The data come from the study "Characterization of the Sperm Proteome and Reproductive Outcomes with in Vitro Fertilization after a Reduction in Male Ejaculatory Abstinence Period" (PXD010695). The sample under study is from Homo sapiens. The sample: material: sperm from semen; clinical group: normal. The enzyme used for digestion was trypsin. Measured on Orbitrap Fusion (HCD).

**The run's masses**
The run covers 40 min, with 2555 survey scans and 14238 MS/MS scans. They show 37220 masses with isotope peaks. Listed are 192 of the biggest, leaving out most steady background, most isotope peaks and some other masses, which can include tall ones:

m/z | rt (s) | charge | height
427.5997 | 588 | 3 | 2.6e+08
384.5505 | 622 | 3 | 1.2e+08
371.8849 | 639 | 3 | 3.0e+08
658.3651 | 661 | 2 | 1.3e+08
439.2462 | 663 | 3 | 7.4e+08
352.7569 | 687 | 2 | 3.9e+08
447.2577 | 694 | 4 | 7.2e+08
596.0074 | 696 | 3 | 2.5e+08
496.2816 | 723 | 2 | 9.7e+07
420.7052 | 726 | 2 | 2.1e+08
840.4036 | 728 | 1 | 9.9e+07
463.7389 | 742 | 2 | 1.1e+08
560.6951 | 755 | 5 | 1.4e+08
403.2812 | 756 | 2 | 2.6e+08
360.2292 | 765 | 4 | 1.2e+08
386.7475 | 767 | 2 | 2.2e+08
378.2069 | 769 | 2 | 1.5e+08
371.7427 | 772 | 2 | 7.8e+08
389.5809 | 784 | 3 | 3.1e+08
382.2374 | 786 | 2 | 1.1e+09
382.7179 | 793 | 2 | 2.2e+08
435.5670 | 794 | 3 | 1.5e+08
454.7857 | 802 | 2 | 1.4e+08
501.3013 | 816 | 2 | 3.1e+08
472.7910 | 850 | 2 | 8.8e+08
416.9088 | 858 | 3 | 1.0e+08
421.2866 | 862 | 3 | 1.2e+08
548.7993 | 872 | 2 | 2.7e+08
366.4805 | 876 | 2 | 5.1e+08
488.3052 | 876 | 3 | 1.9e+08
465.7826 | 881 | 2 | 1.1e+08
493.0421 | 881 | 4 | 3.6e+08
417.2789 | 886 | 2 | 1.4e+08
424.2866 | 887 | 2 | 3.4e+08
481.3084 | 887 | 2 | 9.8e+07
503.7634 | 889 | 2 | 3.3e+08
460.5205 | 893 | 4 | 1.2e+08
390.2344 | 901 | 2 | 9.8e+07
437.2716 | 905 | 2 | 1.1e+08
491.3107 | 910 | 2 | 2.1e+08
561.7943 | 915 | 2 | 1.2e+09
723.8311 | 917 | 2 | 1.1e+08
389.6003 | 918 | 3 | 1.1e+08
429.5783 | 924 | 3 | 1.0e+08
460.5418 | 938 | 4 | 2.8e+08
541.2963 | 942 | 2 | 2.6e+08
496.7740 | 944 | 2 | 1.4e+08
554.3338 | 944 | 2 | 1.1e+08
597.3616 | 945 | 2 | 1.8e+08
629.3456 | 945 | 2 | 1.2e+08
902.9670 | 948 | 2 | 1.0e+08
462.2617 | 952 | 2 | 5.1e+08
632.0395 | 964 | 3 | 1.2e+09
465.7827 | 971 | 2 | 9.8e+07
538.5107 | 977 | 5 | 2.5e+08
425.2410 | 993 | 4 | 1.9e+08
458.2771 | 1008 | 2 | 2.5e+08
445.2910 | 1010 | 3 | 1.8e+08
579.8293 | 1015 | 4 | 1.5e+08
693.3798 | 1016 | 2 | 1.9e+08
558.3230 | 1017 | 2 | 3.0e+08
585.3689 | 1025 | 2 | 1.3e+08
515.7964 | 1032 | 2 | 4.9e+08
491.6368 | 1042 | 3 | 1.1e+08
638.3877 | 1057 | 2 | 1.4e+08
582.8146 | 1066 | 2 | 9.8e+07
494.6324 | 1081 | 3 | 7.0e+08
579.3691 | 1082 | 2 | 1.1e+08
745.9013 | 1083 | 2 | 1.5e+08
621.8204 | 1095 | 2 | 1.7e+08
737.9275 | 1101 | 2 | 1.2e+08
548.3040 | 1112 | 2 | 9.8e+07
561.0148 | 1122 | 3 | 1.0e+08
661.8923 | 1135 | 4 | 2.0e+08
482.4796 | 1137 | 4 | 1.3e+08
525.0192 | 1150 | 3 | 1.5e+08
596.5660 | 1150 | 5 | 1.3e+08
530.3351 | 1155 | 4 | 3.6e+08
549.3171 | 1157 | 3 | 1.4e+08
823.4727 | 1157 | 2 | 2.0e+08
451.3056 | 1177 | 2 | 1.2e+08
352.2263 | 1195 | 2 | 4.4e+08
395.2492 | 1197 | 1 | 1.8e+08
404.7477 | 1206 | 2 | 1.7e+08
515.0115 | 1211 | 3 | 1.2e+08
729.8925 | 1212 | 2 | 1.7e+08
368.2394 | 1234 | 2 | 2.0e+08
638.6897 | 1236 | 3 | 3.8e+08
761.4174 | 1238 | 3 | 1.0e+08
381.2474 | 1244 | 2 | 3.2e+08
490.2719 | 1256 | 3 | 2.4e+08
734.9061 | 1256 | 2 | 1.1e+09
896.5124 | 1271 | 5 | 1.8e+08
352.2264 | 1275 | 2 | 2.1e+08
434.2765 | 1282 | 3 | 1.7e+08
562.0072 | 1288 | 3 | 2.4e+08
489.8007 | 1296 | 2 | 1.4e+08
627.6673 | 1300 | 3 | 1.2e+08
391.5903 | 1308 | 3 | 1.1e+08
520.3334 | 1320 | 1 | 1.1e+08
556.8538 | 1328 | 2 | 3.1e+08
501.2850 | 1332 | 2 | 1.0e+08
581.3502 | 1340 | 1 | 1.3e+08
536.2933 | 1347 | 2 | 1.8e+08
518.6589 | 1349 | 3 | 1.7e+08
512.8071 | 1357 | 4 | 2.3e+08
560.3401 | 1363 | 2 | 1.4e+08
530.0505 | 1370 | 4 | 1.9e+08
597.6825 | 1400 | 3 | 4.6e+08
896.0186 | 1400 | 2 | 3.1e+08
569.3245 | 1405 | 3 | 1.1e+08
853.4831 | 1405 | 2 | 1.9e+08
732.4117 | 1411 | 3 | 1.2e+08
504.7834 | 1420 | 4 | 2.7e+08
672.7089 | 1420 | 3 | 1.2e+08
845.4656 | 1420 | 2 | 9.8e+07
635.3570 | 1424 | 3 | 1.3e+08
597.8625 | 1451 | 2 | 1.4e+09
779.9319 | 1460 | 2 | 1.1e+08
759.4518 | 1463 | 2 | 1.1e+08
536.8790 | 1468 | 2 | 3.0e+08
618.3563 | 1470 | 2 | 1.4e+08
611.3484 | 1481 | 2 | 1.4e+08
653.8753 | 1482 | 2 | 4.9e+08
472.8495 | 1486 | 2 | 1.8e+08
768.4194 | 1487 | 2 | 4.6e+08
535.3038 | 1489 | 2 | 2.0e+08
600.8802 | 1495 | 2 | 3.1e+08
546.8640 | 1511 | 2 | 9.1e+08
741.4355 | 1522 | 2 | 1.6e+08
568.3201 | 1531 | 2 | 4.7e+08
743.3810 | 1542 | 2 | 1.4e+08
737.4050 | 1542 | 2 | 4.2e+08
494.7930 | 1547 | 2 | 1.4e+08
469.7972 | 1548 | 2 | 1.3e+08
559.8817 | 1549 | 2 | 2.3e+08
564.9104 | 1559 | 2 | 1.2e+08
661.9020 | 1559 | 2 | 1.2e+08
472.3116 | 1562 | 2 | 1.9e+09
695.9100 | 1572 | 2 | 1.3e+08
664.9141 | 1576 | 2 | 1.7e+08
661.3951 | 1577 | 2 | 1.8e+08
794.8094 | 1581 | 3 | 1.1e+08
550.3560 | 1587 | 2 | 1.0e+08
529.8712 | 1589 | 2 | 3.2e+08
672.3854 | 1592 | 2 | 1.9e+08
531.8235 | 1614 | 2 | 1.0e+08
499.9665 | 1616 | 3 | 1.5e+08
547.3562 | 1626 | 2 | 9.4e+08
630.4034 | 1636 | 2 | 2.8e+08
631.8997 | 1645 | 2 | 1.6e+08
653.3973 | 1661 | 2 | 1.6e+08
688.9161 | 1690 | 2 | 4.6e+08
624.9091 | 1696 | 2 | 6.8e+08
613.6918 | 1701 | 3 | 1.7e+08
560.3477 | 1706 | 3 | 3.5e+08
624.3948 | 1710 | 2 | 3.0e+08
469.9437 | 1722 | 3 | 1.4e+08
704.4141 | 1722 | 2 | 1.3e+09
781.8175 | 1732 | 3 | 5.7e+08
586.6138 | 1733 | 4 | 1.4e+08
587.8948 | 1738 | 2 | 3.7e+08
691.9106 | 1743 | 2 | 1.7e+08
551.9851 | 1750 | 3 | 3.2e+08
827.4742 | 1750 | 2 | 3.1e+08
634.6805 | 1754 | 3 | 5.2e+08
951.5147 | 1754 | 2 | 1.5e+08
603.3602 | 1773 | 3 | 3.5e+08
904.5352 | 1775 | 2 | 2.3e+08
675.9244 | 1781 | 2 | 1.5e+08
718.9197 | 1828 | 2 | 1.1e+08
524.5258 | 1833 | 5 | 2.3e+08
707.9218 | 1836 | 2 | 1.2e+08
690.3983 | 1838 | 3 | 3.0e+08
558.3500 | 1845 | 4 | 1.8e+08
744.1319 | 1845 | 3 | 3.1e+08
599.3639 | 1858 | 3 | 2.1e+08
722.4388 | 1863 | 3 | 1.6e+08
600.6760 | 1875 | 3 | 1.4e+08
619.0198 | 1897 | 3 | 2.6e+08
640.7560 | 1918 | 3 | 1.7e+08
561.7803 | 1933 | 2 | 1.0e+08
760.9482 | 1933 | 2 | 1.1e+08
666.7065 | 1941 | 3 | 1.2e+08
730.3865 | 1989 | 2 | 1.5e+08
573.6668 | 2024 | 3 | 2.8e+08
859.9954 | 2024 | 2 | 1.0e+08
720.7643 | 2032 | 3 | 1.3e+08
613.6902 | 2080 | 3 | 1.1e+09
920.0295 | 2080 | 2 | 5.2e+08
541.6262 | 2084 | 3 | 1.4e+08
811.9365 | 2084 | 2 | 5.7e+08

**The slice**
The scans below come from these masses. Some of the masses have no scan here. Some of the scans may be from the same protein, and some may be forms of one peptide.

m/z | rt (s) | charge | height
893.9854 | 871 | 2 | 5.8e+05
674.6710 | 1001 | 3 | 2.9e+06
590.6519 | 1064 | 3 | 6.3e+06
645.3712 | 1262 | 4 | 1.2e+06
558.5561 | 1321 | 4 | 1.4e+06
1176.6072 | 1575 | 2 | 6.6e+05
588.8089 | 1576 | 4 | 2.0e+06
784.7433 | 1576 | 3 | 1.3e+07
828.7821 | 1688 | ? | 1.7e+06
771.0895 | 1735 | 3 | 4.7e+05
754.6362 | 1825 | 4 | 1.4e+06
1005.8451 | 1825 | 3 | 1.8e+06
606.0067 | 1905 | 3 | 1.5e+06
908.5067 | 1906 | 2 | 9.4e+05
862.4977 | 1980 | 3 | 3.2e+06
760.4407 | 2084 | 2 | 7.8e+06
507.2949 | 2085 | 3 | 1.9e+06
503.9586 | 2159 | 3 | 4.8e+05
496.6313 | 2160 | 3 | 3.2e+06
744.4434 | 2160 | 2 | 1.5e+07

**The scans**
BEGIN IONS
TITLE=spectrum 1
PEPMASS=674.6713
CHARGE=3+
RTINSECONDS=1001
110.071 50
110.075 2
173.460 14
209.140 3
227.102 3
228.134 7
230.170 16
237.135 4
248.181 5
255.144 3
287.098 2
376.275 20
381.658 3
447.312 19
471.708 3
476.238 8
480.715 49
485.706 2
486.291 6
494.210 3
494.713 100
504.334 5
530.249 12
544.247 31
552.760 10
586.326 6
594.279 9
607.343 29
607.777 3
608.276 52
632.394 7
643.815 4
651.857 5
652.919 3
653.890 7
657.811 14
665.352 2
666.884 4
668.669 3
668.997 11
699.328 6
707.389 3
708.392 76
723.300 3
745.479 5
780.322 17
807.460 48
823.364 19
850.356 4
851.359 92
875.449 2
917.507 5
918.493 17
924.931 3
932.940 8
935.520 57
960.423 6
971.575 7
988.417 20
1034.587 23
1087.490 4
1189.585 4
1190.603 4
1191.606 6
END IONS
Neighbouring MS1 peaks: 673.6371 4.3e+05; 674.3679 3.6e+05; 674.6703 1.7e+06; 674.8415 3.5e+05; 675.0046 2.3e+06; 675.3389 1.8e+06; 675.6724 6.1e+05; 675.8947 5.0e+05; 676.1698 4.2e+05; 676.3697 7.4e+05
Marked peaks: 110.071 (H immonium), 209.140 (int. HV-CO), 228.134 (int. VQ), 230.170 (cleaved tag), 237.135 (int. HV), 376.275 (y1), 447.312 (y2), 476.238 (b2), 485.706 (b7-H2O++), 494.713 (b7++), 544.247 (b8++), 586.326 (y8++), 607.343 (y3), 608.276 (b9++), 657.811 (b10++), 668.669 (p-H2O+++), 668.997 (p-NH3+++), 699.328 (b11-H2O++), 708.392 (y4), 723.300 (b4), 780.322 (b5), 807.460 (y5), 823.364 (a6), 851.359 (b6), 917.507 (y6-H2O), 918.493 (y6-NH3), 935.520 (y6), 960.423 (a7), 988.417 (b7), 1034.587 (y7), 1087.490 (b8)
Ranking:
1) [+229.1629]-MDC[+57.0215]SGAHVQVTC[+57.0215]AK[+229.1629], 99%
From: Leucine-rich repeat-containing protein 37A2 (LRRC37A2, A6NM11) (or a close relative)

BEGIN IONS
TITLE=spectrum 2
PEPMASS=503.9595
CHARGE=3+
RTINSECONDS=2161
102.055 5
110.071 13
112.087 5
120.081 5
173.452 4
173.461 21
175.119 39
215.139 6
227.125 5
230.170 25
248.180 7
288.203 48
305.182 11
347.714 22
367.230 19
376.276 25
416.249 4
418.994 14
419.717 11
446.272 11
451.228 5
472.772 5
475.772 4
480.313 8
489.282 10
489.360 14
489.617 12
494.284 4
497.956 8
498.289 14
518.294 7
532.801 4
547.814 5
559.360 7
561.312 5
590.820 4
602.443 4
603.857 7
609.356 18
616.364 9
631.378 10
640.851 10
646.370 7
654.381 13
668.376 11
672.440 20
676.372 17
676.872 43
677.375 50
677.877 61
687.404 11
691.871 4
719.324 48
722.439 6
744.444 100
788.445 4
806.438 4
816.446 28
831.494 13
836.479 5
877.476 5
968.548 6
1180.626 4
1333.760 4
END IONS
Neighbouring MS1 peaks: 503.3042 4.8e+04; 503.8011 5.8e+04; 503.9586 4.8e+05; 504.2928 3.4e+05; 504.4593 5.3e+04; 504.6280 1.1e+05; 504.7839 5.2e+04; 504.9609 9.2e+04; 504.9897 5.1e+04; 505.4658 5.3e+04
Marked peaks: 112.087 (R-NH3 immonium), 175.119 (y1), 230.170 (cleaved tag), 416.249 (b1), 446.272 (y4), 497.956 (p-H2O+++), 498.289 (p-H2O+++ 13C), 547.814 (y10++), 559.360 (y5), 616.364 (b3), 672.440 (y6), 687.404 (b4), 806.438 (y7-NH3), 877.476 (y8-NH3)
Ranking:
1) [+229.1629]-WSLAEIIGITR with a sodium ion in place of a proton (+21.982 Da) (unlocalised), 40%
From: Leucine-rich repeat-containing protein 37A2 (LRRC37A2, A6NM11) (or a close relative), if the peptide is right

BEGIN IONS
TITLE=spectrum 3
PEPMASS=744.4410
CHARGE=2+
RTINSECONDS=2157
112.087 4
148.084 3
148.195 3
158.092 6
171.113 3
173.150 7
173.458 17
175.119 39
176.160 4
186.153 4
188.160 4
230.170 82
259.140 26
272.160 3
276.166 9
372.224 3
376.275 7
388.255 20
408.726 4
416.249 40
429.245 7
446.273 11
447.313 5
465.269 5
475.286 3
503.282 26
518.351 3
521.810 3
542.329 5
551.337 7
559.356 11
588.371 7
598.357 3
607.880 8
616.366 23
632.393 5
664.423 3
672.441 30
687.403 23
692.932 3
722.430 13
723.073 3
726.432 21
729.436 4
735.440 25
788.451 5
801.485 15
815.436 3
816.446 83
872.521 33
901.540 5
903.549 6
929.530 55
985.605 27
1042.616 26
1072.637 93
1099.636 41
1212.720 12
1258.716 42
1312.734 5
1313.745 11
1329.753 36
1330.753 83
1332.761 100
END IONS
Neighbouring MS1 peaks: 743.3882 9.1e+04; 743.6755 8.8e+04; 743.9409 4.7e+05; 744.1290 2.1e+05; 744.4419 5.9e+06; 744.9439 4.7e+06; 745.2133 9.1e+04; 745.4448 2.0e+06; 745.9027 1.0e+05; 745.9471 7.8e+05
Marked peaks: 112.087 (R-NH3 immonium), 158.092 (y1-NH3), 171.113 (int. IG), 175.119 (y1), 230.170 (cleaved tag), 259.140 (y2-NH3), 272.160 (int. SLA), 276.166 (y2), 372.224 (y3-NH3), 388.255 (a1), 416.249 (b1), 429.245 (y4-NH3), 446.273 (y4), 475.286 (a2), 503.282 (b2), 542.329 (y5-NH3), 559.356 (y5), 588.371 (a3), 598.357 (b3-H2O), 616.366 (b3), 672.441 (y6), 687.403 (b4), 735.440 (p-H2O++), 788.451 (a5), 801.485 (y7), 816.446 (b5), 872.521 (y8), 901.540 (a6), 929.530 (b6), 985.605 (y9), 1042.616 (b7), 1072.637 (y10), 1099.636 (b8), 1212.720 (b9)
Ranking:
1) [+229.1629]-WSLAEIIGITR, 99%
From: Leucine-rich repeat-containing protein 37A2 (LRRC37A2, A6NM11) (or a close relative)

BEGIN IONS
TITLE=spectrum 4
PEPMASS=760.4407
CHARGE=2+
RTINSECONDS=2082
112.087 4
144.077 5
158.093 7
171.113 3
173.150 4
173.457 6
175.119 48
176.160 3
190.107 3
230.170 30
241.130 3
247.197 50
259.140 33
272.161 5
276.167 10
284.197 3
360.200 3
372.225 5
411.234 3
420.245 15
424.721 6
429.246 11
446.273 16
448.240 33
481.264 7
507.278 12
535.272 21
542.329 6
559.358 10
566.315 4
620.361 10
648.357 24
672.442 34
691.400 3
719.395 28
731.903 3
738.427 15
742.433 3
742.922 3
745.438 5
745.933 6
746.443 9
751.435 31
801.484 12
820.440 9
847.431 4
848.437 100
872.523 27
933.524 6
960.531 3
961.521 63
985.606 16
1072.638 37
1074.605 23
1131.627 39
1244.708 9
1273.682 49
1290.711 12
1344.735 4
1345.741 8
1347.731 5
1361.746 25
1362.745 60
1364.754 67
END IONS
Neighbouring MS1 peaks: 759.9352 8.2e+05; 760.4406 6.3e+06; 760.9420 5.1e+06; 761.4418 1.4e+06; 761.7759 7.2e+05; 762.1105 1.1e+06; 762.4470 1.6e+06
Relative to scan 3, this peptide measures about 32.00 Da heavier. Shared peaks include scan 3's y2, y4, y5, y6, y7, y8, y9 and y10. Shifted by that mass: that scan's b1 to 448.240, b2 to 535.272, b3 to 648.357, b4 to 719.395, b5 to 848.437.
Marked peaks: 112.087 (R-NH3 immonium), 158.093 (y1-NH3), 171.113 (int. IG), 175.119 (y1), 230.170 (cleaved tag), 259.140 (y2-NH3), 272.161 (int. SLA), 276.167 (y2), 284.197 (int. IIG), 372.225 (y3-NH3), 420.245 (a1), 429.246 (y4-NH3), 446.273 (y4), 448.240 (b1), 507.278 (a2), 535.272 (b2), 542.329 (y5-NH3), 559.358 (y5), 620.361 (a3), 648.357 (b3), 672.442 (y6), 691.400 (a4), 719.395 (b4), 751.435 (p-H2O++), 801.484 (y7), 820.440 (a5), 848.437 (b5), 872.523 (y8), 933.524 (a6), 961.521 (b6), 985.606 (y9), 1072.638 (y10), 1074.605 (b7), 1131.627 (b8), 1244.708 (b9)
Ranking:
1) [+229.1629]-W[+31.9898]SLAEIIGITR, 90%
From: Leucine-rich repeat-containing protein 37A2 (LRRC37A2, A6NM11) (or a close relative)

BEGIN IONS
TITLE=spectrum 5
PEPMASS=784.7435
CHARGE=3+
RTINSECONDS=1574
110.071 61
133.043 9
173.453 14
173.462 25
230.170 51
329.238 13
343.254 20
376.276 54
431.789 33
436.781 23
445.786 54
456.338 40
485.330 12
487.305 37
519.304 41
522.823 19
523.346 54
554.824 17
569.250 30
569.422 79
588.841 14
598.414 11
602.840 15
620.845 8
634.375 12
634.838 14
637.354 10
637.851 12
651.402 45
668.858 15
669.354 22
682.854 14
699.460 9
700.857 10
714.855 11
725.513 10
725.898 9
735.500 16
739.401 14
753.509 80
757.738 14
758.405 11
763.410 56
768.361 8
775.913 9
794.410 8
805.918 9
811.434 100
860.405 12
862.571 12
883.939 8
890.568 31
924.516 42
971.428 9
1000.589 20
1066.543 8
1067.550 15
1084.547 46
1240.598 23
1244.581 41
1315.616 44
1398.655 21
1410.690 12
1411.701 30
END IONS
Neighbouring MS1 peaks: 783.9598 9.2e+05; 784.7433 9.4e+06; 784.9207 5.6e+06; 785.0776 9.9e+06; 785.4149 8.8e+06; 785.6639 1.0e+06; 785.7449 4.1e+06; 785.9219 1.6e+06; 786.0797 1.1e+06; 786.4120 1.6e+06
Marked peaks: 110.071 (H immonium), 133.043 (C(cam) immonium), 230.170 (cleaved tag), 343.254 (b1), 376.276 (y1), 436.781 (b6-H2O++), 445.786 (b6++), 456.338 (b2), 519.304 (b7++), 523.346 (y2), 554.824 (b8++), 569.422 (b3), 634.375 (y3-NH3), 634.838 (b9++), 651.402 (y3), 714.855 (b10++), 725.513 (a5), 735.500 (b5-H2O), 753.509 (b5), 763.410 (p-CH4SO+++), 794.410 (y4-NH3), 811.434 (y4), 862.571 (a6), 890.568 (b6), 924.516 (y5), 1084.547 (y6), 1244.581 (y7), 1315.616 (y8), 1398.655 (y9-CH4SO), 1410.690 (b10-H2O)
Ranking:
1) [+229.1629]-LILPSHM[+15.9949]AC[+57.0215]C[+57.0215]LC[+57.0215]QFK[+229.1629], 99%
From: Leucine-rich repeat-containing protein 37A2 (LRRC37A2, A6NM11) (or a close relative)

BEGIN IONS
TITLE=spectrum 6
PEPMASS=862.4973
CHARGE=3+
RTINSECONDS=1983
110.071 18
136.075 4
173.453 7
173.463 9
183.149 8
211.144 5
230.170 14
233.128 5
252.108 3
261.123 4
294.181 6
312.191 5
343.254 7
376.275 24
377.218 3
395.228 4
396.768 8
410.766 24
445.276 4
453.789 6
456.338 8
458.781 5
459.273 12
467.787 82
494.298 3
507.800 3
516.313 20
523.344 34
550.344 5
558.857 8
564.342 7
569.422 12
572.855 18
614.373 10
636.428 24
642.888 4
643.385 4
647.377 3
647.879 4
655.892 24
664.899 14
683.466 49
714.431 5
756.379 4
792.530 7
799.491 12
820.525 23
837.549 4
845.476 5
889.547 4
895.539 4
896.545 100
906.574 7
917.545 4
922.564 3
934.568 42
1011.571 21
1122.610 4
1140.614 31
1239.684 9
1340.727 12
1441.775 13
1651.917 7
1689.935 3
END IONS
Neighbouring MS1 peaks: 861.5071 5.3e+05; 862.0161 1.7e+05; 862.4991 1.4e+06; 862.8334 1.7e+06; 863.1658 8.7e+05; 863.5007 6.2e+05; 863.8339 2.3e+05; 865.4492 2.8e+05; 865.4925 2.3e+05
Marked peaks: 110.071 (H immonium), 136.075 (Y immonium), 183.149 (int. PL-CO), 211.144 (int. PL), 230.170 (cleaved tag), 233.128 (int. PY-CO), 252.108 (int. NH), 261.123 (int. PY), 294.181 (int. PLT-H2O), 312.191 (int. PLT), 343.254 (b1), 376.275 (y1), 410.766 (b5++), 456.338 (b2), 458.781 (b6-H2O++), 459.273 (b6-NH3++), 467.787 (b6++), 507.800 (b7-NH3++), 516.313 (b7++), 523.344 (y2), 564.342 (b8-NH3++), 569.422 (b3), 572.855 (b8++), 614.373 (b9-H2O++), 636.428 (y3), 664.899 (b10-H2O++), 683.466 (b4), 714.431 (b11-H2O++), 792.530 (a5), 799.491 (y4), 820.525 (b5), 845.476 (b13++), 896.545 (y5), 906.574 (a6), 917.545 (b6-NH3), 934.568 (b6), 1011.571 (y6), 1122.610 (y7-H2O), 1140.614 (y7), 1239.684 (y8), 1340.727 (y9), 1441.775 (y10), 1651.917 (y12), 1689.935 (b13)
Ranking:
1) [+229.1629]-LILNHNPLTTVEDPYLFK[+229.1629], 99%
From: Leucine-rich repeat-containing protein 37A2 (LRRC37A2, A6NM11) (or a close relative)

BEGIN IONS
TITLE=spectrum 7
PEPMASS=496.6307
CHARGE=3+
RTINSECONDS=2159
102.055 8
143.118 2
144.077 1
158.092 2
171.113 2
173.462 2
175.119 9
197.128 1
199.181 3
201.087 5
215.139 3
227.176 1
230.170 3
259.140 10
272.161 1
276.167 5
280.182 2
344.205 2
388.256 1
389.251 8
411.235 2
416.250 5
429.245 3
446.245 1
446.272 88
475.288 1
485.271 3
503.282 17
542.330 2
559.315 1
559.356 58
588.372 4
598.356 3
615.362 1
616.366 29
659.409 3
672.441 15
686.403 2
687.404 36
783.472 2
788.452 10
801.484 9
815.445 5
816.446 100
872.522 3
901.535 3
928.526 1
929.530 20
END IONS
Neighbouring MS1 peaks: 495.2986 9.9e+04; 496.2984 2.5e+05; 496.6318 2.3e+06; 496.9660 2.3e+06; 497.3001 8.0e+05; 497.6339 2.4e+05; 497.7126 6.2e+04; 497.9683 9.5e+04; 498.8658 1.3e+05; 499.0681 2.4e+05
The same neutral mass as scan 3, in a different charge state and at about the same time. The peaks in common include scan 3's b6, y1, y2, y4, y5, y6, y7 and y8.
Marked peaks: 102.055 (E immonium), 143.118 (int. IG-CO), 158.092 (y1-NH3), 171.113 (int. IG), 175.119 (y1), 197.128 (int. IT-H2O), 199.181 (int. II-CO), 201.087 (int. AE), 215.139 (int. IT), 227.176 (int. II), 230.170 (cleaved tag), 259.140 (y2-NH3), 272.161 (int. SLA), 276.167 (y2), 280.182 (y5++), 388.256 (a1), 389.251 (y3), 416.250 (b1), 429.245 (y4-NH3), 446.272 (y4), 475.288 (a2), 485.271 (b2-H2O), 503.282 (b2), 542.330 (y5-NH3), 559.356 (y5), 588.372 (a3), 598.356 (b3-H2O), 616.366 (b3), 659.409 (a4), 672.441 (y6), 687.404 (b4), 783.472 (y7-H2O), 788.452 (a5), 801.484 (y7), 816.446 (b5), 872.522 (y8), 901.535 (a6), 929.530 (b6)
Ranking:
1) [+229.1629]-WSLAEIIGITR, 99%
From: Leucine-rich repeat-containing protein 37A2 (LRRC37A2, A6NM11) (or a close relative)

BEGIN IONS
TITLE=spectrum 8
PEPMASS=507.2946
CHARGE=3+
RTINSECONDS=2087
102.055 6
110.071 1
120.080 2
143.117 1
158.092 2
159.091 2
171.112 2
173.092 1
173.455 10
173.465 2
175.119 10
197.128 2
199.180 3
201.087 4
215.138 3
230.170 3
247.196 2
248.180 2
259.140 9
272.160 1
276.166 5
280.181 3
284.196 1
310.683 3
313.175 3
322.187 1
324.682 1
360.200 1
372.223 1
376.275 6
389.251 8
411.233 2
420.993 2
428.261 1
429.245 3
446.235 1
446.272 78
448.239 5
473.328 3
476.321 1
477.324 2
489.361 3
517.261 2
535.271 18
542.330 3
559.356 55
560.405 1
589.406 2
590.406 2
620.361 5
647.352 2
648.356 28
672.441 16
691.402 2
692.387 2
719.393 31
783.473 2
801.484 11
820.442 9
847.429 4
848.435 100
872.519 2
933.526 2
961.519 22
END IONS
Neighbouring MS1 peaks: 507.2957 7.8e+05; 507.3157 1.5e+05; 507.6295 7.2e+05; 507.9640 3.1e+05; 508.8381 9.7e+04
The same neutral mass as scan 4, in a different charge state and at about the same time. The peaks in common include scan 4's b6, y1, y2, y4, y5, y6, y7 and y8.
Marked peaks: 102.055 (E immonium), 143.117 (int. IG-CO), 158.092 (y1-NH3), 159.091 (W immonium), 171.112 (int. IG), 173.092 (int. AE-CO), 175.119 (y1), 197.128 (int. IT-H2O), 201.087 (int. AE), 215.138 (int. IT), 230.170 (cleaved tag), 259.140 (y2-NH3), 272.160 (int. SLA), 276.166 (y2), 280.181 (y5++), 284.196 (int. IIG), 372.223 (y3-NH3), 389.251 (y3), 428.261 (y4-H2O), 429.245 (y4-NH3), 446.272 (y4), 448.239 (b1), 517.261 (b2-H2O), 535.271 (b2), 542.330 (y5-NH3), 559.356 (y5), 620.361 (a3), 648.356 (b3), 672.441 (y6), 691.402 (a4), 719.393 (b4), 783.473 (y7-H2O), 801.484 (y7), 820.442 (a5), 848.435 (b5), 872.519 (y8), 933.526 (a6), 961.519 (b6)
Ranking:
1) [+229.1629]-W[+31.9898]SLAEIIGITR, 90%
From: Leucine-rich repeat-containing protein 37A2 (LRRC37A2, A6NM11) (or a close relative)

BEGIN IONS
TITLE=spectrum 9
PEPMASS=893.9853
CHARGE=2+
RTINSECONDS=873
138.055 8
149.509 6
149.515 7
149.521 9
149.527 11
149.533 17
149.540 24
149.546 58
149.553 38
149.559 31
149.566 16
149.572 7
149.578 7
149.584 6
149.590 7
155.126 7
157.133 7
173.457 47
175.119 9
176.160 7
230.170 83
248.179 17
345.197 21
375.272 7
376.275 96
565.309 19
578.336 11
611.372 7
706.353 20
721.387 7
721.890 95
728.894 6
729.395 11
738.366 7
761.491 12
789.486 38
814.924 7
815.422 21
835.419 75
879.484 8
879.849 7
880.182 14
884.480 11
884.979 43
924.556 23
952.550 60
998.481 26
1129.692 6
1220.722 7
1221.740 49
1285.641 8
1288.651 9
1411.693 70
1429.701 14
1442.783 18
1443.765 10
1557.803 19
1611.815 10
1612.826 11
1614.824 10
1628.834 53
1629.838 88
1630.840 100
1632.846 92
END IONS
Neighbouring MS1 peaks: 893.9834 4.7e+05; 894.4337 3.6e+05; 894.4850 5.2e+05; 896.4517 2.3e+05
Marked peaks: 230.170 (cleaved tag), 345.197 (b1), 376.275 (y1), 578.336 (y3), 706.353 (b8++), 721.890 (y8++), 738.366 (y4), 761.491 (a3), 789.486 (b3), 835.419 (y5), 884.979 (p-H2O++), 924.556 (a4), 952.550 (b4), 998.481 (y6), 1411.693 (b8), 1442.783 (y8)
Ranking:
1) [+229.1629]-DSK[+229.1629]YPC[+57.0215]SDK[+229.1629], 99%
From: Stabilizer of axonemal microtubules 1 (SAXO1, Q8IYX7)

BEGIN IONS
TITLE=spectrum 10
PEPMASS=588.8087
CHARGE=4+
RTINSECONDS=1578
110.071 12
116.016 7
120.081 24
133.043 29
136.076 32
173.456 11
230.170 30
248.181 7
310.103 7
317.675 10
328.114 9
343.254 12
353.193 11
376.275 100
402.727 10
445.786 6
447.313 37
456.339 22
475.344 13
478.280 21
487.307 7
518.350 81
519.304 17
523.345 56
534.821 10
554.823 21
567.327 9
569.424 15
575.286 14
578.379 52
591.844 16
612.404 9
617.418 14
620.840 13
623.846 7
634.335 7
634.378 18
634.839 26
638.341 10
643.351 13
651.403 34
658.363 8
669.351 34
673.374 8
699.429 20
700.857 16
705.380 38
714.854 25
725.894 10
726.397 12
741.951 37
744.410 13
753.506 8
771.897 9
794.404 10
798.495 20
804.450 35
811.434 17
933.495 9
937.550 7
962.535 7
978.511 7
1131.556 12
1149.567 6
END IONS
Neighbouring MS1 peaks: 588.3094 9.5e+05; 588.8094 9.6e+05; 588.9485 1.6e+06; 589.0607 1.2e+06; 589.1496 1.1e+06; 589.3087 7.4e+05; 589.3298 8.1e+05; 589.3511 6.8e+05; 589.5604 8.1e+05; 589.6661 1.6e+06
The same neutral mass as scan 5, at another charge and at about the same time. Shared peaks include that scan's b7++, b8++, b9++, b10++, y1, y2, y3 and y4.
Marked peaks: 110.071 (H immonium), 120.081 (F immonium), 133.043 (C(cam) immonium), 230.170 (cleaved tag), 343.254 (b1), 376.275 (y1), 445.786 (b6++), 456.339 (b2), 519.304 (b7++), 523.345 (y2), 554.823 (b8++), 569.424 (b3), 634.378 (y3-NH3), 634.839 (b9++), 651.403 (y3), 714.854 (b10++), 753.506 (b5), 794.404 (y4-NH3), 811.434 (y4)
Ranking:
1) [+229.1629]-LILPSHM[+15.9949]AC[+57.0215]C[+57.0215]LC[+57.0215]QFK[+229.1629], 99%
From: Leucine-rich repeat-containing protein 37A2 (LRRC37A2, A6NM11) (or a close relative)

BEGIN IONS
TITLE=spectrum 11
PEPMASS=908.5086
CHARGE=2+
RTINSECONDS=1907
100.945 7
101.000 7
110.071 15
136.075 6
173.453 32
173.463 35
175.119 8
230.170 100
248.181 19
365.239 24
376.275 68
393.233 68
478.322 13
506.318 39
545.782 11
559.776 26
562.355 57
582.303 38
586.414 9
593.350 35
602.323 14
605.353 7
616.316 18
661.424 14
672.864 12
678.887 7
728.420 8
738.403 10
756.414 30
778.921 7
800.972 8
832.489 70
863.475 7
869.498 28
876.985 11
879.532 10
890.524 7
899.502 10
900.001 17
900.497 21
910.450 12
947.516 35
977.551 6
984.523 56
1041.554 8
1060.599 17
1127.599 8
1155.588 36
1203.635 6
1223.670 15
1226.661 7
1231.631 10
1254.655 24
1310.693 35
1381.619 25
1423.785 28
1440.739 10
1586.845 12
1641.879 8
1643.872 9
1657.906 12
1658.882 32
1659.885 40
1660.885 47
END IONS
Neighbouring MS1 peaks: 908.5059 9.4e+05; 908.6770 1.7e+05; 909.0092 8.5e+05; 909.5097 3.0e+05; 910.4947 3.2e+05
Marked peaks: 136.075 (Y immonium), 230.170 (cleaved tag), 365.239 (a1), 376.275 (y1), 393.233 (b1), 478.322 (a2), 506.318 (b2), 562.355 (y2), 593.350 (b3), 661.424 (y3), 728.420 (a4), 738.403 (b4-H2O), 756.414 (b4), 832.489 (y5), 869.498 (b5), 899.502 (p-H2O++), 900.001 (p-NH3++), 900.497 (p-NH3++ 13C), 947.516 (y6), 984.523 (b6), 1041.554 (b7), 1060.599 (y7), 1127.599 (a8), 1155.588 (b8), 1223.670 (y8), 1226.661 (a9), 1254.655 (b9), 1310.693 (y9), 1423.785 (y10), 1440.739 (b10)
Ranking:
1) [+229.1629]-YISYIDGNVWK[+229.1629], 95%
2) [+229.1629]-YISYLDGNVWK[+229.1629], 5%
Leucine and isoleucine cannot be told apart here.
From: Leucine-rich repeat-containing protein 37A2 (LRRC37A2, A6NM11) (or a close relative)

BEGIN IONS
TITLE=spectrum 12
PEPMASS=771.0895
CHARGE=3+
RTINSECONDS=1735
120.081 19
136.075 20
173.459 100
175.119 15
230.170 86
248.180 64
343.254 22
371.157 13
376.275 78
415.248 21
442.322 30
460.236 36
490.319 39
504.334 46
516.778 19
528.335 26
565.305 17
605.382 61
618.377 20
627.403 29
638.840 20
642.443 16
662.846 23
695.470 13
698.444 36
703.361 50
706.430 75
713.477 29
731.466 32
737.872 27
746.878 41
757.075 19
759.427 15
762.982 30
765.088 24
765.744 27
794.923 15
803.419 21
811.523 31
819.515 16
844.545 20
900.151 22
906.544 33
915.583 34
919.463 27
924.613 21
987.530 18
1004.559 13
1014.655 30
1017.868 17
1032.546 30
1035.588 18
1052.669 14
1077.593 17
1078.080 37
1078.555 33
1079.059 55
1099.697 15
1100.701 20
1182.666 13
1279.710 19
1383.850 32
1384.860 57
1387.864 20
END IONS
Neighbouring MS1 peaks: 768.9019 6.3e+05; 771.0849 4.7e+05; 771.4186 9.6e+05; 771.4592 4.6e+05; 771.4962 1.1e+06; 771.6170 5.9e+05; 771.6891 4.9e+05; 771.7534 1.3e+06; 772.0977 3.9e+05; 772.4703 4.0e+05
Marked peaks: 120.081 (F immonium), 230.170 (cleaved tag), 376.275 (y1), 460.236 (b5++), 504.334 (y2), 516.778 (b6++), 565.305 (b7++), 605.382 (y3), 638.840 (b8++), 703.361 (b9++), 706.430 (y4), 737.872 (b10-H2O++), 746.878 (b10++), 765.088 (p-H2O+++), 803.419 (b11++), 819.515 (y5), 906.544 (y6), 919.463 (b5), 1004.559 (a6), 1032.546 (b6), 1035.588 (y7), 1182.666 (y8), 1279.710 (y9)
Ranking:
1) [+229.1629]-FRPC[+57.0215]EIPFESLTTQK[+229.1629], 99%
From: Stabilizer of axonemal microtubules 1 (SAXO1, Q8IYX7)

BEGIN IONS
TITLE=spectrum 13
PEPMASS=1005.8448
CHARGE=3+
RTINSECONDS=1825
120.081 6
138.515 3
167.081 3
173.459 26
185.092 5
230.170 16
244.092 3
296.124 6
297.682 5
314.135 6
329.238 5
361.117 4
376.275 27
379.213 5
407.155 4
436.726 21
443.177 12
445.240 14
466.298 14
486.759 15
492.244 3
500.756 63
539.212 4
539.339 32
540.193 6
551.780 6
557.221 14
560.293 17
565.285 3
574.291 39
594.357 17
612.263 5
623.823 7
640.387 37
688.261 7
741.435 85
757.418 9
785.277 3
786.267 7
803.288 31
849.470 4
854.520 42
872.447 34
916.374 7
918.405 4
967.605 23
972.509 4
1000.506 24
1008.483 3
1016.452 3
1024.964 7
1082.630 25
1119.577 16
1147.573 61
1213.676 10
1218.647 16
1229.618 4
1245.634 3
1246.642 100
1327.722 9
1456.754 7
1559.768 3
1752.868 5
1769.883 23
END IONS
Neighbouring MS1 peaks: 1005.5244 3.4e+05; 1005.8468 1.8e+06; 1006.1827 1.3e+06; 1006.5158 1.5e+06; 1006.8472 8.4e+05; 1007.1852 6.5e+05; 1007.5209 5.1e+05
Marked peaks: 120.081 (F immonium), 167.081 (int. PS-H2O), 185.092 (int. PS), 230.170 (cleaved tag), 244.092 (int. DQ), 296.124 (int. PSE-H2O), 297.682 (b3++), 314.135 (int. PSE), 329.238 (b1), 361.117 (int. NMD), 376.275 (y1), 379.213 (b4++), 407.155 (int. QYD), 436.726 (b5++), 443.177 (int. PSEE), 466.298 (b2), 492.244 (b6-NH3++), 500.756 (b6++), 539.339 (y2), 557.221 (int. PSEEN), 565.285 (b7-H2O++), 574.291 (b7++), 594.357 (b3), 623.823 (b8++), 640.387 (y3), 688.261 (int. PSEENM), 741.435 (y4), 757.418 (b4), 854.520 (y5), 872.447 (b5), 967.605 (y6), 972.509 (a6), 1000.506 (b6), 1016.452 (b15-NH3++), 1024.964 (b15++), 1082.630 (y7), 1119.577 (a7), 1147.573 (b7), 1213.676 (y8), 1218.647 (a8), 1229.618 (b8-NH3), 1246.642 (b8), 1327.722 (y9), 1456.754 (y10), 1559.768 (b11), 1752.868 (y13-NH3), 1769.883 (y13)
Ranking:
1) [+229.1629]-VHQYDQFVPSEENMDLLTTYK[+229.1629], 99%
From: Stabilizer of axonemal microtubules 1 (SAXO1, Q8IYX7)

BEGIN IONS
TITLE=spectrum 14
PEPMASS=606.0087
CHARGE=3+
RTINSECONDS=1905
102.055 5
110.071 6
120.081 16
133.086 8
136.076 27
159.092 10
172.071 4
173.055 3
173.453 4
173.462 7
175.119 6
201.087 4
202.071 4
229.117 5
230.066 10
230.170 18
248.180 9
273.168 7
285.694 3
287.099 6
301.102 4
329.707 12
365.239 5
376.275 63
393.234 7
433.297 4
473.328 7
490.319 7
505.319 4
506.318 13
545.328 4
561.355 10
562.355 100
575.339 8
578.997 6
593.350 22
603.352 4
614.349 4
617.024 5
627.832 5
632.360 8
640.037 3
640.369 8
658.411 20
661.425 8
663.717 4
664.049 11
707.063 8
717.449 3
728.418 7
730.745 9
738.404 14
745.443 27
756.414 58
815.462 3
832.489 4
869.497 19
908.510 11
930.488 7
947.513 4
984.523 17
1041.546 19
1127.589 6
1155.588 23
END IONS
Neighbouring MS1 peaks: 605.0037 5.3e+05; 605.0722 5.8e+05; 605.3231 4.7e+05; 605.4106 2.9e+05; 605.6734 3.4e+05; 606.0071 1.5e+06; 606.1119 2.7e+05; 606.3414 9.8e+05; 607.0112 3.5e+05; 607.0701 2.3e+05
Same neutral mass as scan 11, at another charge and at about the same time. Recurring here: that scan's b6, b7, b8, y1, y2, y3, y5 and y6.
Marked peaks: 136.076 (Y immonium), 159.092 (W immonium), 172.071 (int. GN), 173.055 (int. DG), 229.117 (int. ID), 230.170 (cleaved tag), 273.168 (y2-NH3++), 287.099 (int. DGN), 365.239 (a1), 376.275 (y1), 393.234 (b1), 506.318 (b2), 545.328 (y2-NH3), 562.355 (y2), 575.339 (b3-H2O), 593.350 (b3), 661.425 (y3), 728.418 (a4), 738.404 (b4-H2O), 756.414 (b4), 815.462 (y5-NH3), 832.489 (y5), 869.497 (b5), 908.510 (p++), 930.488 (y6-NH3), 947.513 (y6), 984.523 (b6), 1041.546 (b7), 1127.589 (a8), 1155.588 (b8)
Ranking:
1) [+229.1629]-YISYIDGNVWK[+229.1629], 95%
2) [+229.1629]-YISYLDGNVWK[+229.1629], 5%
Leucine and isoleucine cannot be told apart here.
From: Leucine-rich repeat-containing protein 37A2 (LRRC37A2, A6NM11) (or a close relative)

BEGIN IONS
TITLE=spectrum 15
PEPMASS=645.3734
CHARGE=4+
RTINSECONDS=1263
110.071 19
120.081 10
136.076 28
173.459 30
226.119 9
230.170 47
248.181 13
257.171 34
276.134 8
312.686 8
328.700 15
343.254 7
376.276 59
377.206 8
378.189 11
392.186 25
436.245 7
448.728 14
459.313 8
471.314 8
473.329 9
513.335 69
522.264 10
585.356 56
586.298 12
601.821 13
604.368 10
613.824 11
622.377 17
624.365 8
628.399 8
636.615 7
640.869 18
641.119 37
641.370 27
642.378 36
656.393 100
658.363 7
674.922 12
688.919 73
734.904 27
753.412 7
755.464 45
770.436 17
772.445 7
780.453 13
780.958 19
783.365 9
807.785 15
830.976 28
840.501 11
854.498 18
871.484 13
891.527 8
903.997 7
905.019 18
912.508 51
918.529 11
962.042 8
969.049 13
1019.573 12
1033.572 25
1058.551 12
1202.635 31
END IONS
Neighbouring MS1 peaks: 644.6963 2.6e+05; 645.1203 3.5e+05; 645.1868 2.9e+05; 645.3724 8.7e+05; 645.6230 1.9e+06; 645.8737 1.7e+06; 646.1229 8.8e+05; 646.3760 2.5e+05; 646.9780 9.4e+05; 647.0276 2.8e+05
Marked peaks: 110.071 (H immonium), 120.081 (F immonium), 136.076 (Y immonium), 230.170 (cleaved tag), 257.171 (y2++), 312.686 (y3-H2O++), 343.254 (b1), 376.276 (y1), 377.206 (y4-NH3++), 436.245 (y5++), 459.313 (int. TK[+229.1629]), 471.314 (b3), 513.335 (y2), 585.356 (b4), 601.821 (y8++), 604.368 (int. YTK[+229.1629]-H2O), 622.377 (int. YTK[+229.1629]), 624.365 (y3-H2O), 628.399 (a5), 640.869 (p-H2O++++), 641.119 (p-NH3++++), 641.370 (p-NH3++++ 13C), 642.378 (y3), 656.393 (b5), 688.919 (b9++), 753.412 (y4-NH3), 755.464 (b6), 770.436 (y4), 772.445 (b11-NH3++), 780.453 (y9++), 780.958 (b11++), 830.976 (y10++), 854.498 (b12++), 871.484 (y5), 903.997 (y11-NH3++), 905.019 (b13++), 912.508 (y11++), 918.529 (b7), 962.042 (y12++), 969.049 (b14++), 1019.573 (b8), 1033.572 (b15++), 1202.635 (y8)
Ranking:
1) [+229.1629]-LAGNAVYTK[+229.1629]PSFTQEHK[+229.1629], 99%
From: Leucine-rich repeat-containing protein 37A2 (LRRC37A2, A6NM11) (or a close relative)

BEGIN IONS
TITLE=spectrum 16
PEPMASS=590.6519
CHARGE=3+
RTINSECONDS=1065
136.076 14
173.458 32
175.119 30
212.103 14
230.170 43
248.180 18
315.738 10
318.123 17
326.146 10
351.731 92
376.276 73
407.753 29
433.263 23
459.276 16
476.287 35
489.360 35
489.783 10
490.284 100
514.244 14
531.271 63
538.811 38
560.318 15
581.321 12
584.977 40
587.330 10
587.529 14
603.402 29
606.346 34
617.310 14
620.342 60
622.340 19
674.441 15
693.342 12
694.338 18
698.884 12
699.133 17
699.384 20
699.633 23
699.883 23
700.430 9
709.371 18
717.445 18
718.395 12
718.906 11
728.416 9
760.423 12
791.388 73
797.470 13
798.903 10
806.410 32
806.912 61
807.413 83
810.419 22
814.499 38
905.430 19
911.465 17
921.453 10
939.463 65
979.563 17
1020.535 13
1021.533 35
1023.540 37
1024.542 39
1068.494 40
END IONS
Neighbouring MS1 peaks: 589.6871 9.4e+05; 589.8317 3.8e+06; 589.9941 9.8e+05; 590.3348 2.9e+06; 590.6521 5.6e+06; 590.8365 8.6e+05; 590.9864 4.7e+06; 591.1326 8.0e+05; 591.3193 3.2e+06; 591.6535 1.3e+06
Marked peaks: 136.076 (Y immonium), 175.119 (y1), 230.170 (cleaved tag), 318.123 (y2-NH3), 351.731 (b2++), 433.263 (b3++), 490.284 (b4++), 514.244 (y4-NH3), 531.271 (y4), 538.811 (b5++), 584.977 (p-NH3+++), 620.342 (b6++), 694.338 (y5), 791.388 (y6), 905.430 (y7), 979.563 (b4), 1068.494 (y8)
Ranking:
1) [+229.1629]-K[+229.1629]DYNPYPVC[+57.0215]R, 99%
From: Stabilizer of axonemal microtubules 1 (SAXO1, Q8IYX7)

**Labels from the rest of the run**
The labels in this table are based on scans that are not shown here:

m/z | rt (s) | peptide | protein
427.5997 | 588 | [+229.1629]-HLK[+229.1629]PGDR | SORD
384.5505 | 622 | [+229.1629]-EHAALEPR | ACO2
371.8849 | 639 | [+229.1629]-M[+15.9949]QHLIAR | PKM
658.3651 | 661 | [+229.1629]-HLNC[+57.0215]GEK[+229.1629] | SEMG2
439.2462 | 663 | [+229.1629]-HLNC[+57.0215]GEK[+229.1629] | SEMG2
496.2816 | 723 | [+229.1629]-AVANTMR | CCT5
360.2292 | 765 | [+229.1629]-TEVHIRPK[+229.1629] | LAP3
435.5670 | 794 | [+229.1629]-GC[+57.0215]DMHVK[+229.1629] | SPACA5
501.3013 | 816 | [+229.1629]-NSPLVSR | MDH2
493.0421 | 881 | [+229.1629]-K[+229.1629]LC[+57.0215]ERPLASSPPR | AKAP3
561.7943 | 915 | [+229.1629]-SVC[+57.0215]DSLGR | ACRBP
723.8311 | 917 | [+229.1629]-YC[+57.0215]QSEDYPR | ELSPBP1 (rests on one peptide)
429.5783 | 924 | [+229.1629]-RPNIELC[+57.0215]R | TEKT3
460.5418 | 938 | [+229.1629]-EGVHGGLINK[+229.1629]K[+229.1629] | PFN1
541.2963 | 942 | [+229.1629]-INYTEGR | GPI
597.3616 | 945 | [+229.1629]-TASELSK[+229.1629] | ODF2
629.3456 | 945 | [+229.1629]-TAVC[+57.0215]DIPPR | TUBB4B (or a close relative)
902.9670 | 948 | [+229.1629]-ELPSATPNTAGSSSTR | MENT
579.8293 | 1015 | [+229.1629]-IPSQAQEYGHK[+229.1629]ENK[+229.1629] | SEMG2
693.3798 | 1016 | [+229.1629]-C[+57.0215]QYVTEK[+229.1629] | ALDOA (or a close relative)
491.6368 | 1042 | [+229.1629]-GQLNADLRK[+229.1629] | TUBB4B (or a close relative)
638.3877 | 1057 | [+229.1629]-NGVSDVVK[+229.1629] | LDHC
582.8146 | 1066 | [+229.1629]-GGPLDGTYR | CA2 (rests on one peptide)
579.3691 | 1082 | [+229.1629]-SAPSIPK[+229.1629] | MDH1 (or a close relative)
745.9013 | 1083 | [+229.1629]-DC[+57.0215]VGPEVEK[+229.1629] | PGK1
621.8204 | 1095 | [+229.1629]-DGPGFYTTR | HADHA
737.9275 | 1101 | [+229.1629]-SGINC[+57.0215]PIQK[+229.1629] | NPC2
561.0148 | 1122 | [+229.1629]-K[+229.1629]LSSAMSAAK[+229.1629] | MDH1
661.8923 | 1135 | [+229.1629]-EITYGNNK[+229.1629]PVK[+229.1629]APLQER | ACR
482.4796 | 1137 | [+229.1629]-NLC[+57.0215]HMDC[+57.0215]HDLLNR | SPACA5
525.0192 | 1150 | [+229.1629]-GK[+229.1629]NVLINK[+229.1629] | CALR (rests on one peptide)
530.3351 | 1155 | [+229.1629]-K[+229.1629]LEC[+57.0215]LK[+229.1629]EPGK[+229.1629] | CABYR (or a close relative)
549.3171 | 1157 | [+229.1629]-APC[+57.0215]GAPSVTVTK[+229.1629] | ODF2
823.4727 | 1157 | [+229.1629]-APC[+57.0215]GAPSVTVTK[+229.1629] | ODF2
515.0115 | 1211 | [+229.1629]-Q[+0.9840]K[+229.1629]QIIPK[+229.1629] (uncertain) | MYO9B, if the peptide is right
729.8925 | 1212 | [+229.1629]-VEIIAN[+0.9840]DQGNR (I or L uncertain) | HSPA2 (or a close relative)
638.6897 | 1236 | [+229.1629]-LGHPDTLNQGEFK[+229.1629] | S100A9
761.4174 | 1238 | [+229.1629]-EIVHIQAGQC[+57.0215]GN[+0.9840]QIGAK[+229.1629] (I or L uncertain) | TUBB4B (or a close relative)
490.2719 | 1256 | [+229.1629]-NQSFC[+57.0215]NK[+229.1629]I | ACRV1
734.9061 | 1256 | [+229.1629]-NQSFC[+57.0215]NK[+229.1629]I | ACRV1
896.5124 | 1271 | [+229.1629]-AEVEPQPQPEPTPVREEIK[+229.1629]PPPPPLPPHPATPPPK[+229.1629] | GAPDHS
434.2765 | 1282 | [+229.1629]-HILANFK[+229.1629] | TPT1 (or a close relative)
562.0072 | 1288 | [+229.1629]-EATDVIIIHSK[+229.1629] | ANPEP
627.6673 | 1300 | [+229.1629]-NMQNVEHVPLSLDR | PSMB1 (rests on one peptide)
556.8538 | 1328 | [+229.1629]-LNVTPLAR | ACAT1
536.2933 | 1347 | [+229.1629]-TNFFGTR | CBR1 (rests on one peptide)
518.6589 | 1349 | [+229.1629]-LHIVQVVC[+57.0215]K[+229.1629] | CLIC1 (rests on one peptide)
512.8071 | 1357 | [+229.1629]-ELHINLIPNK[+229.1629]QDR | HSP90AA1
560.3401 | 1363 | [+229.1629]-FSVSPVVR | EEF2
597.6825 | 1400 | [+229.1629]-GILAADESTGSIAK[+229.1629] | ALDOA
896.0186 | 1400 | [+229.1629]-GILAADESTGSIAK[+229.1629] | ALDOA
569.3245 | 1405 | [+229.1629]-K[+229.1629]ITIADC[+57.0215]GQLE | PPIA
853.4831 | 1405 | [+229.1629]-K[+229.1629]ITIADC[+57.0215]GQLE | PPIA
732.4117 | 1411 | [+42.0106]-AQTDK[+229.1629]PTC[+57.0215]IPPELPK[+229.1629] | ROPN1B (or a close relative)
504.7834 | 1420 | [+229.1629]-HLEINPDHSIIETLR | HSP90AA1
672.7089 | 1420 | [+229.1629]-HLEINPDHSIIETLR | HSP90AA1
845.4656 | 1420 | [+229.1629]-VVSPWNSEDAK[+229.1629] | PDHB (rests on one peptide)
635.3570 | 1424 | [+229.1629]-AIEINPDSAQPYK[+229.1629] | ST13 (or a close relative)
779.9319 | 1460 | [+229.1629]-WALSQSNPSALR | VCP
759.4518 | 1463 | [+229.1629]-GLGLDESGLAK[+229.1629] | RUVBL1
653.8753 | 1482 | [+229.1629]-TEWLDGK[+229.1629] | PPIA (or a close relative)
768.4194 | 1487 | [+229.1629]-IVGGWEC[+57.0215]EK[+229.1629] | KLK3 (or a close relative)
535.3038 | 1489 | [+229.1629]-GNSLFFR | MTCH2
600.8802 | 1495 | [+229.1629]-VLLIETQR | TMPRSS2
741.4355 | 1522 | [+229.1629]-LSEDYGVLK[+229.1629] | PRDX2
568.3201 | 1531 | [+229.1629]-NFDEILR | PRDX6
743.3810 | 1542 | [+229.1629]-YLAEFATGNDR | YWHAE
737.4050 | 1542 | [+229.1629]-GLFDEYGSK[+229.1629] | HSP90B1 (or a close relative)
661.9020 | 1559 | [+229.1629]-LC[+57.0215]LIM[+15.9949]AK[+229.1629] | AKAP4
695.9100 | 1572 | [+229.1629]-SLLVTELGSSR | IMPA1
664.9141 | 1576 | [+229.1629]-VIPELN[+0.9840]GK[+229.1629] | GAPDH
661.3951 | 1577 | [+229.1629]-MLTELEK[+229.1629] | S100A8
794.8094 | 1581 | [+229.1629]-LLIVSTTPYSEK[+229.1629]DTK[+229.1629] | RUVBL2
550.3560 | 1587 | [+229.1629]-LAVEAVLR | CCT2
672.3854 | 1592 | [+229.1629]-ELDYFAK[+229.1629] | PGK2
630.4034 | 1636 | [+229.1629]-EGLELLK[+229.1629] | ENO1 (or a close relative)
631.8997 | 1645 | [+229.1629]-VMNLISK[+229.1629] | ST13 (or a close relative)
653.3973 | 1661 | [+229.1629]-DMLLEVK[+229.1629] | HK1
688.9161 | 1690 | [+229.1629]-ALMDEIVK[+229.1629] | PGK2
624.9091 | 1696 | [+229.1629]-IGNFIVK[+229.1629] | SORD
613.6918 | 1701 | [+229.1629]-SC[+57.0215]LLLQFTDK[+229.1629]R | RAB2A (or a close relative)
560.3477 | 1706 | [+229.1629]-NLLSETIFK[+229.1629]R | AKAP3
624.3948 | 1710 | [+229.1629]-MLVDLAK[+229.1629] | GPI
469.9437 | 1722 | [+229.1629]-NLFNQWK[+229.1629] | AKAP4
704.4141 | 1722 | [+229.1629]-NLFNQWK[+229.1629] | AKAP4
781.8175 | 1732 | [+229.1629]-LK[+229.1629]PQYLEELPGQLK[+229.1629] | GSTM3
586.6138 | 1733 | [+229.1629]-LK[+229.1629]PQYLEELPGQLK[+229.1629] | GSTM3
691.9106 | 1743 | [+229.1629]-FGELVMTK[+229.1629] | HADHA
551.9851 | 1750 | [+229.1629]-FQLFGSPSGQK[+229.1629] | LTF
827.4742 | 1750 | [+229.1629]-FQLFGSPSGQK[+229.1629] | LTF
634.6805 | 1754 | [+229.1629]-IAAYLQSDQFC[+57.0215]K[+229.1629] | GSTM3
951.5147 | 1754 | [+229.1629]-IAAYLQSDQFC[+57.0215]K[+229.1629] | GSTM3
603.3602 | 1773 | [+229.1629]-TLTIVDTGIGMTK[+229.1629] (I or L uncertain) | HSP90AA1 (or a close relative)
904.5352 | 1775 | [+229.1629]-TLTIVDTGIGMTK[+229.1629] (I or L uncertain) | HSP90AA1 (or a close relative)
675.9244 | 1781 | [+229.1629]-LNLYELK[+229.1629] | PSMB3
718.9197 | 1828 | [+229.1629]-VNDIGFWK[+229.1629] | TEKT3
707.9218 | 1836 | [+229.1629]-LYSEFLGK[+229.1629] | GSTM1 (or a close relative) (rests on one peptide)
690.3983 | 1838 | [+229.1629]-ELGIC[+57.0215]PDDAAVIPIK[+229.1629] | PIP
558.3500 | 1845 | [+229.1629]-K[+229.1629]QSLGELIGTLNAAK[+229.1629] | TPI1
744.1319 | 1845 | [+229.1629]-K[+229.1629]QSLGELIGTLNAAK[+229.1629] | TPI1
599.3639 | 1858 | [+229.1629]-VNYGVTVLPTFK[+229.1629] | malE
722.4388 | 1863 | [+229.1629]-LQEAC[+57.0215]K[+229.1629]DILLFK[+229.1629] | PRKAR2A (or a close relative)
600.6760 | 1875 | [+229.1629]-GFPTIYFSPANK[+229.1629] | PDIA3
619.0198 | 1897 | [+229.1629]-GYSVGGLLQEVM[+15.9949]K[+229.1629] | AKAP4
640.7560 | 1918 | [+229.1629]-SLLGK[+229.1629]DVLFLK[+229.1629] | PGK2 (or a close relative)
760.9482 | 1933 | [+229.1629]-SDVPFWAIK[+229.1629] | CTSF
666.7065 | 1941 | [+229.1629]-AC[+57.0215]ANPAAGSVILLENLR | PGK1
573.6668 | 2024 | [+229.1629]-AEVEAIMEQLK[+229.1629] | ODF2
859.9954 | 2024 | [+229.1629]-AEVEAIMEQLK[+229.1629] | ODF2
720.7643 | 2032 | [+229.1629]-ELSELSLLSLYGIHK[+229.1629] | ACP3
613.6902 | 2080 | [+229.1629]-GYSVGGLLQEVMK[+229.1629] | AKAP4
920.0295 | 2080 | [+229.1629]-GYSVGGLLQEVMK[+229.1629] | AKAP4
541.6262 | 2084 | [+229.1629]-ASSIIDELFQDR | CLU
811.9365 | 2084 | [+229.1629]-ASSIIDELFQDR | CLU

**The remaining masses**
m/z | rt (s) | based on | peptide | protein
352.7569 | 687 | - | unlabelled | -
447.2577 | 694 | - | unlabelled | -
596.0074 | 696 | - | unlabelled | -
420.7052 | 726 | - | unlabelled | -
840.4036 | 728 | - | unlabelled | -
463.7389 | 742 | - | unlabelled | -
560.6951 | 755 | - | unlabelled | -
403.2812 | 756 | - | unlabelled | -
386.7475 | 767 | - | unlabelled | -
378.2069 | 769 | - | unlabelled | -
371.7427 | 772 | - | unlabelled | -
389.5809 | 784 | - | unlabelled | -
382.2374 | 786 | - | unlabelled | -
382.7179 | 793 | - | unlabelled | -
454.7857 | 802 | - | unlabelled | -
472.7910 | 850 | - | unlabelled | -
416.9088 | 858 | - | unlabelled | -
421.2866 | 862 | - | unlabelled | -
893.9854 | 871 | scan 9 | [+229.1629]-DSK[+229.1629]YPC[+57.0215]SDK[+229.1629] | SAXO1
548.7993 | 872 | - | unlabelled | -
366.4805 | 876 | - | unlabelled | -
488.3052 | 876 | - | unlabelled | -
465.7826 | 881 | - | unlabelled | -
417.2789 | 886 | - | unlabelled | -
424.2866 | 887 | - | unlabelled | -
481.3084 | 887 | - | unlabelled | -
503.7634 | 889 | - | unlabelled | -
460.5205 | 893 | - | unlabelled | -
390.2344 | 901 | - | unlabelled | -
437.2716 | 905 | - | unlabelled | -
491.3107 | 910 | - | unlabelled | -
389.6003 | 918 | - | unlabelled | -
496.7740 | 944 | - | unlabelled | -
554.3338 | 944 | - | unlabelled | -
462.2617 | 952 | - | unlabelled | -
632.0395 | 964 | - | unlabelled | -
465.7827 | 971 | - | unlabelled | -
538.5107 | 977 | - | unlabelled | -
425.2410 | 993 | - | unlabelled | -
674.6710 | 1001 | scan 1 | [+229.1629]-MDC[+57.0215]SGAHVQVTC[+57.0215]AK[+229.1629] | LRRC37A2 (or a close relative)
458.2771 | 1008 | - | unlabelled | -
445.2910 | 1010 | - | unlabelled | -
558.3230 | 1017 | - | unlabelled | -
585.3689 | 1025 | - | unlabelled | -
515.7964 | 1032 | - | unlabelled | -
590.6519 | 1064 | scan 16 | [+229.1629]-K[+229.1629]DYNPYPVC[+57.0215]R | SAXO1
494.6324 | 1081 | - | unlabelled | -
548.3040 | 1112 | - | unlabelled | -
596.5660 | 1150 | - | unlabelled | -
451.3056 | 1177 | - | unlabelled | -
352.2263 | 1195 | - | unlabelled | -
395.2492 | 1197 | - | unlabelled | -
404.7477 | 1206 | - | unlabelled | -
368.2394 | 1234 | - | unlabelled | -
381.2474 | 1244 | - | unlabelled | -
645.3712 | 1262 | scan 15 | [+229.1629]-LAGNAVYTK[+229.1629]PSFTQEHK[+229.1629] | LRRC37A2 (or a close relative)
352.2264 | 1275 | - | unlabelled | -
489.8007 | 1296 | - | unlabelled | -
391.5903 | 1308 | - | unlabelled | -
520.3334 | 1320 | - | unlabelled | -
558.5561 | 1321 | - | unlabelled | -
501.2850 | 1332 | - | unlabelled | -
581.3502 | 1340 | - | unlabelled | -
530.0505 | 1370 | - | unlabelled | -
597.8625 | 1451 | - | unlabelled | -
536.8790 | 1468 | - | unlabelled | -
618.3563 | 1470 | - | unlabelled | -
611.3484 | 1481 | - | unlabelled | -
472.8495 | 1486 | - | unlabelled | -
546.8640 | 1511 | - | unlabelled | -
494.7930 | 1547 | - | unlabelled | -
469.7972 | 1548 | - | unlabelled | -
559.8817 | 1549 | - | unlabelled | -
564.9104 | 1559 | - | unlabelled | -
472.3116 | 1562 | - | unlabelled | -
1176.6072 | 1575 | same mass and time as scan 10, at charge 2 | [+229.1629]-LILPSHM[+15.9949]AC[+57.0215]C[+57.0215]LC[+57.0215]QFK[+229.1629] | LRRC37A2 (or a close relative)
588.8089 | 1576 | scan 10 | [+229.1629]-LILPSHM[+15.9949]AC[+57.0215]C[+57.0215]LC[+57.0215]QFK[+229.1629] | LRRC37A2 (or a close relative)
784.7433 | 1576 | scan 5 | [+229.1629]-LILPSHM[+15.9949]AC[+57.0215]C[+57.0215]LC[+57.0215]QFK[+229.1629] | LRRC37A2 (or a close relative)
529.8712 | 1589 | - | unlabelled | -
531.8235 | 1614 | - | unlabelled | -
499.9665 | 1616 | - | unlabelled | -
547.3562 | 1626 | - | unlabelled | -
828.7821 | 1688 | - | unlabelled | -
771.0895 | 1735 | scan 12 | [+229.1629]-FRPC[+57.0215]EIPFESLTTQK[+229.1629] | SAXO1
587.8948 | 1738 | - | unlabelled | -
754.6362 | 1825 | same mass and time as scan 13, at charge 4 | [+229.1629]-VHQYDQFVPSEENMDLLTTYK[+229.1629] | SAXO1
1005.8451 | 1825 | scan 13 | [+229.1629]-VHQYDQFVPSEENMDLLTTYK[+229.1629] | SAXO1
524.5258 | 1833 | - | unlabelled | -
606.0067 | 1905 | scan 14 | [+229.1629]-YISYIDGNVWK[+229.1629] | LRRC37A2 (or a close relative)
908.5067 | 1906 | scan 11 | [+229.1629]-YISYIDGNVWK[+229.1629] | LRRC37A2 (or a close relative)
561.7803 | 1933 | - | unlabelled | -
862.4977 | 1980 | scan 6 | [+229.1629]-LILNHNPLTTVEDPYLFK[+229.1629] | LRRC37A2 (or a close relative)
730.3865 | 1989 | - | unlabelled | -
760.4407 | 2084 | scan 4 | [+229.1629]-W[+31.9898]SLAEIIGITR | LRRC37A2 (or a close relative)
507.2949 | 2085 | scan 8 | [+229.1629]-W[+31.9898]SLAEIIGITR | LRRC37A2 (or a close relative)
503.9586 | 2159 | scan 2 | [+229.1629]-WSLAEIIGITR, carrying a sodium ion in place of a proton (+21.982 Da) at an undetermined site (only a guess) | LRRC37A2 (or a close relative), if the peptide is right
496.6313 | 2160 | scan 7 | [+229.1629]-WSLAEIIGITR | LRRC37A2 (or a close relative)
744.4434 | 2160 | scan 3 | [+229.1629]-WSLAEIIGITR | LRRC37A2 (or a close relative)

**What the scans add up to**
- Scans 1, 3, 4, 5, 6, 7, 8, 10, 11, 14 and 15: 6 peptides of Leucine-rich repeat-containing protein 37A2 (LRRC37A2, A6NM11). These scans cover residues 158-168, 876-886, 969-986, 1018-1032, 1226-1242 and 1503-1516 of its 1700 residues. Each could also come from a close relative. Scan 2 may belong here too.
- Scans 9, 12, 13 and 16: 4 peptides of Stabilizer of axonemal microtubules 1 (SAXO1, Q8IYX7). These scans cover residues 86-116, 124-132 and 227-241 of its 474 residues.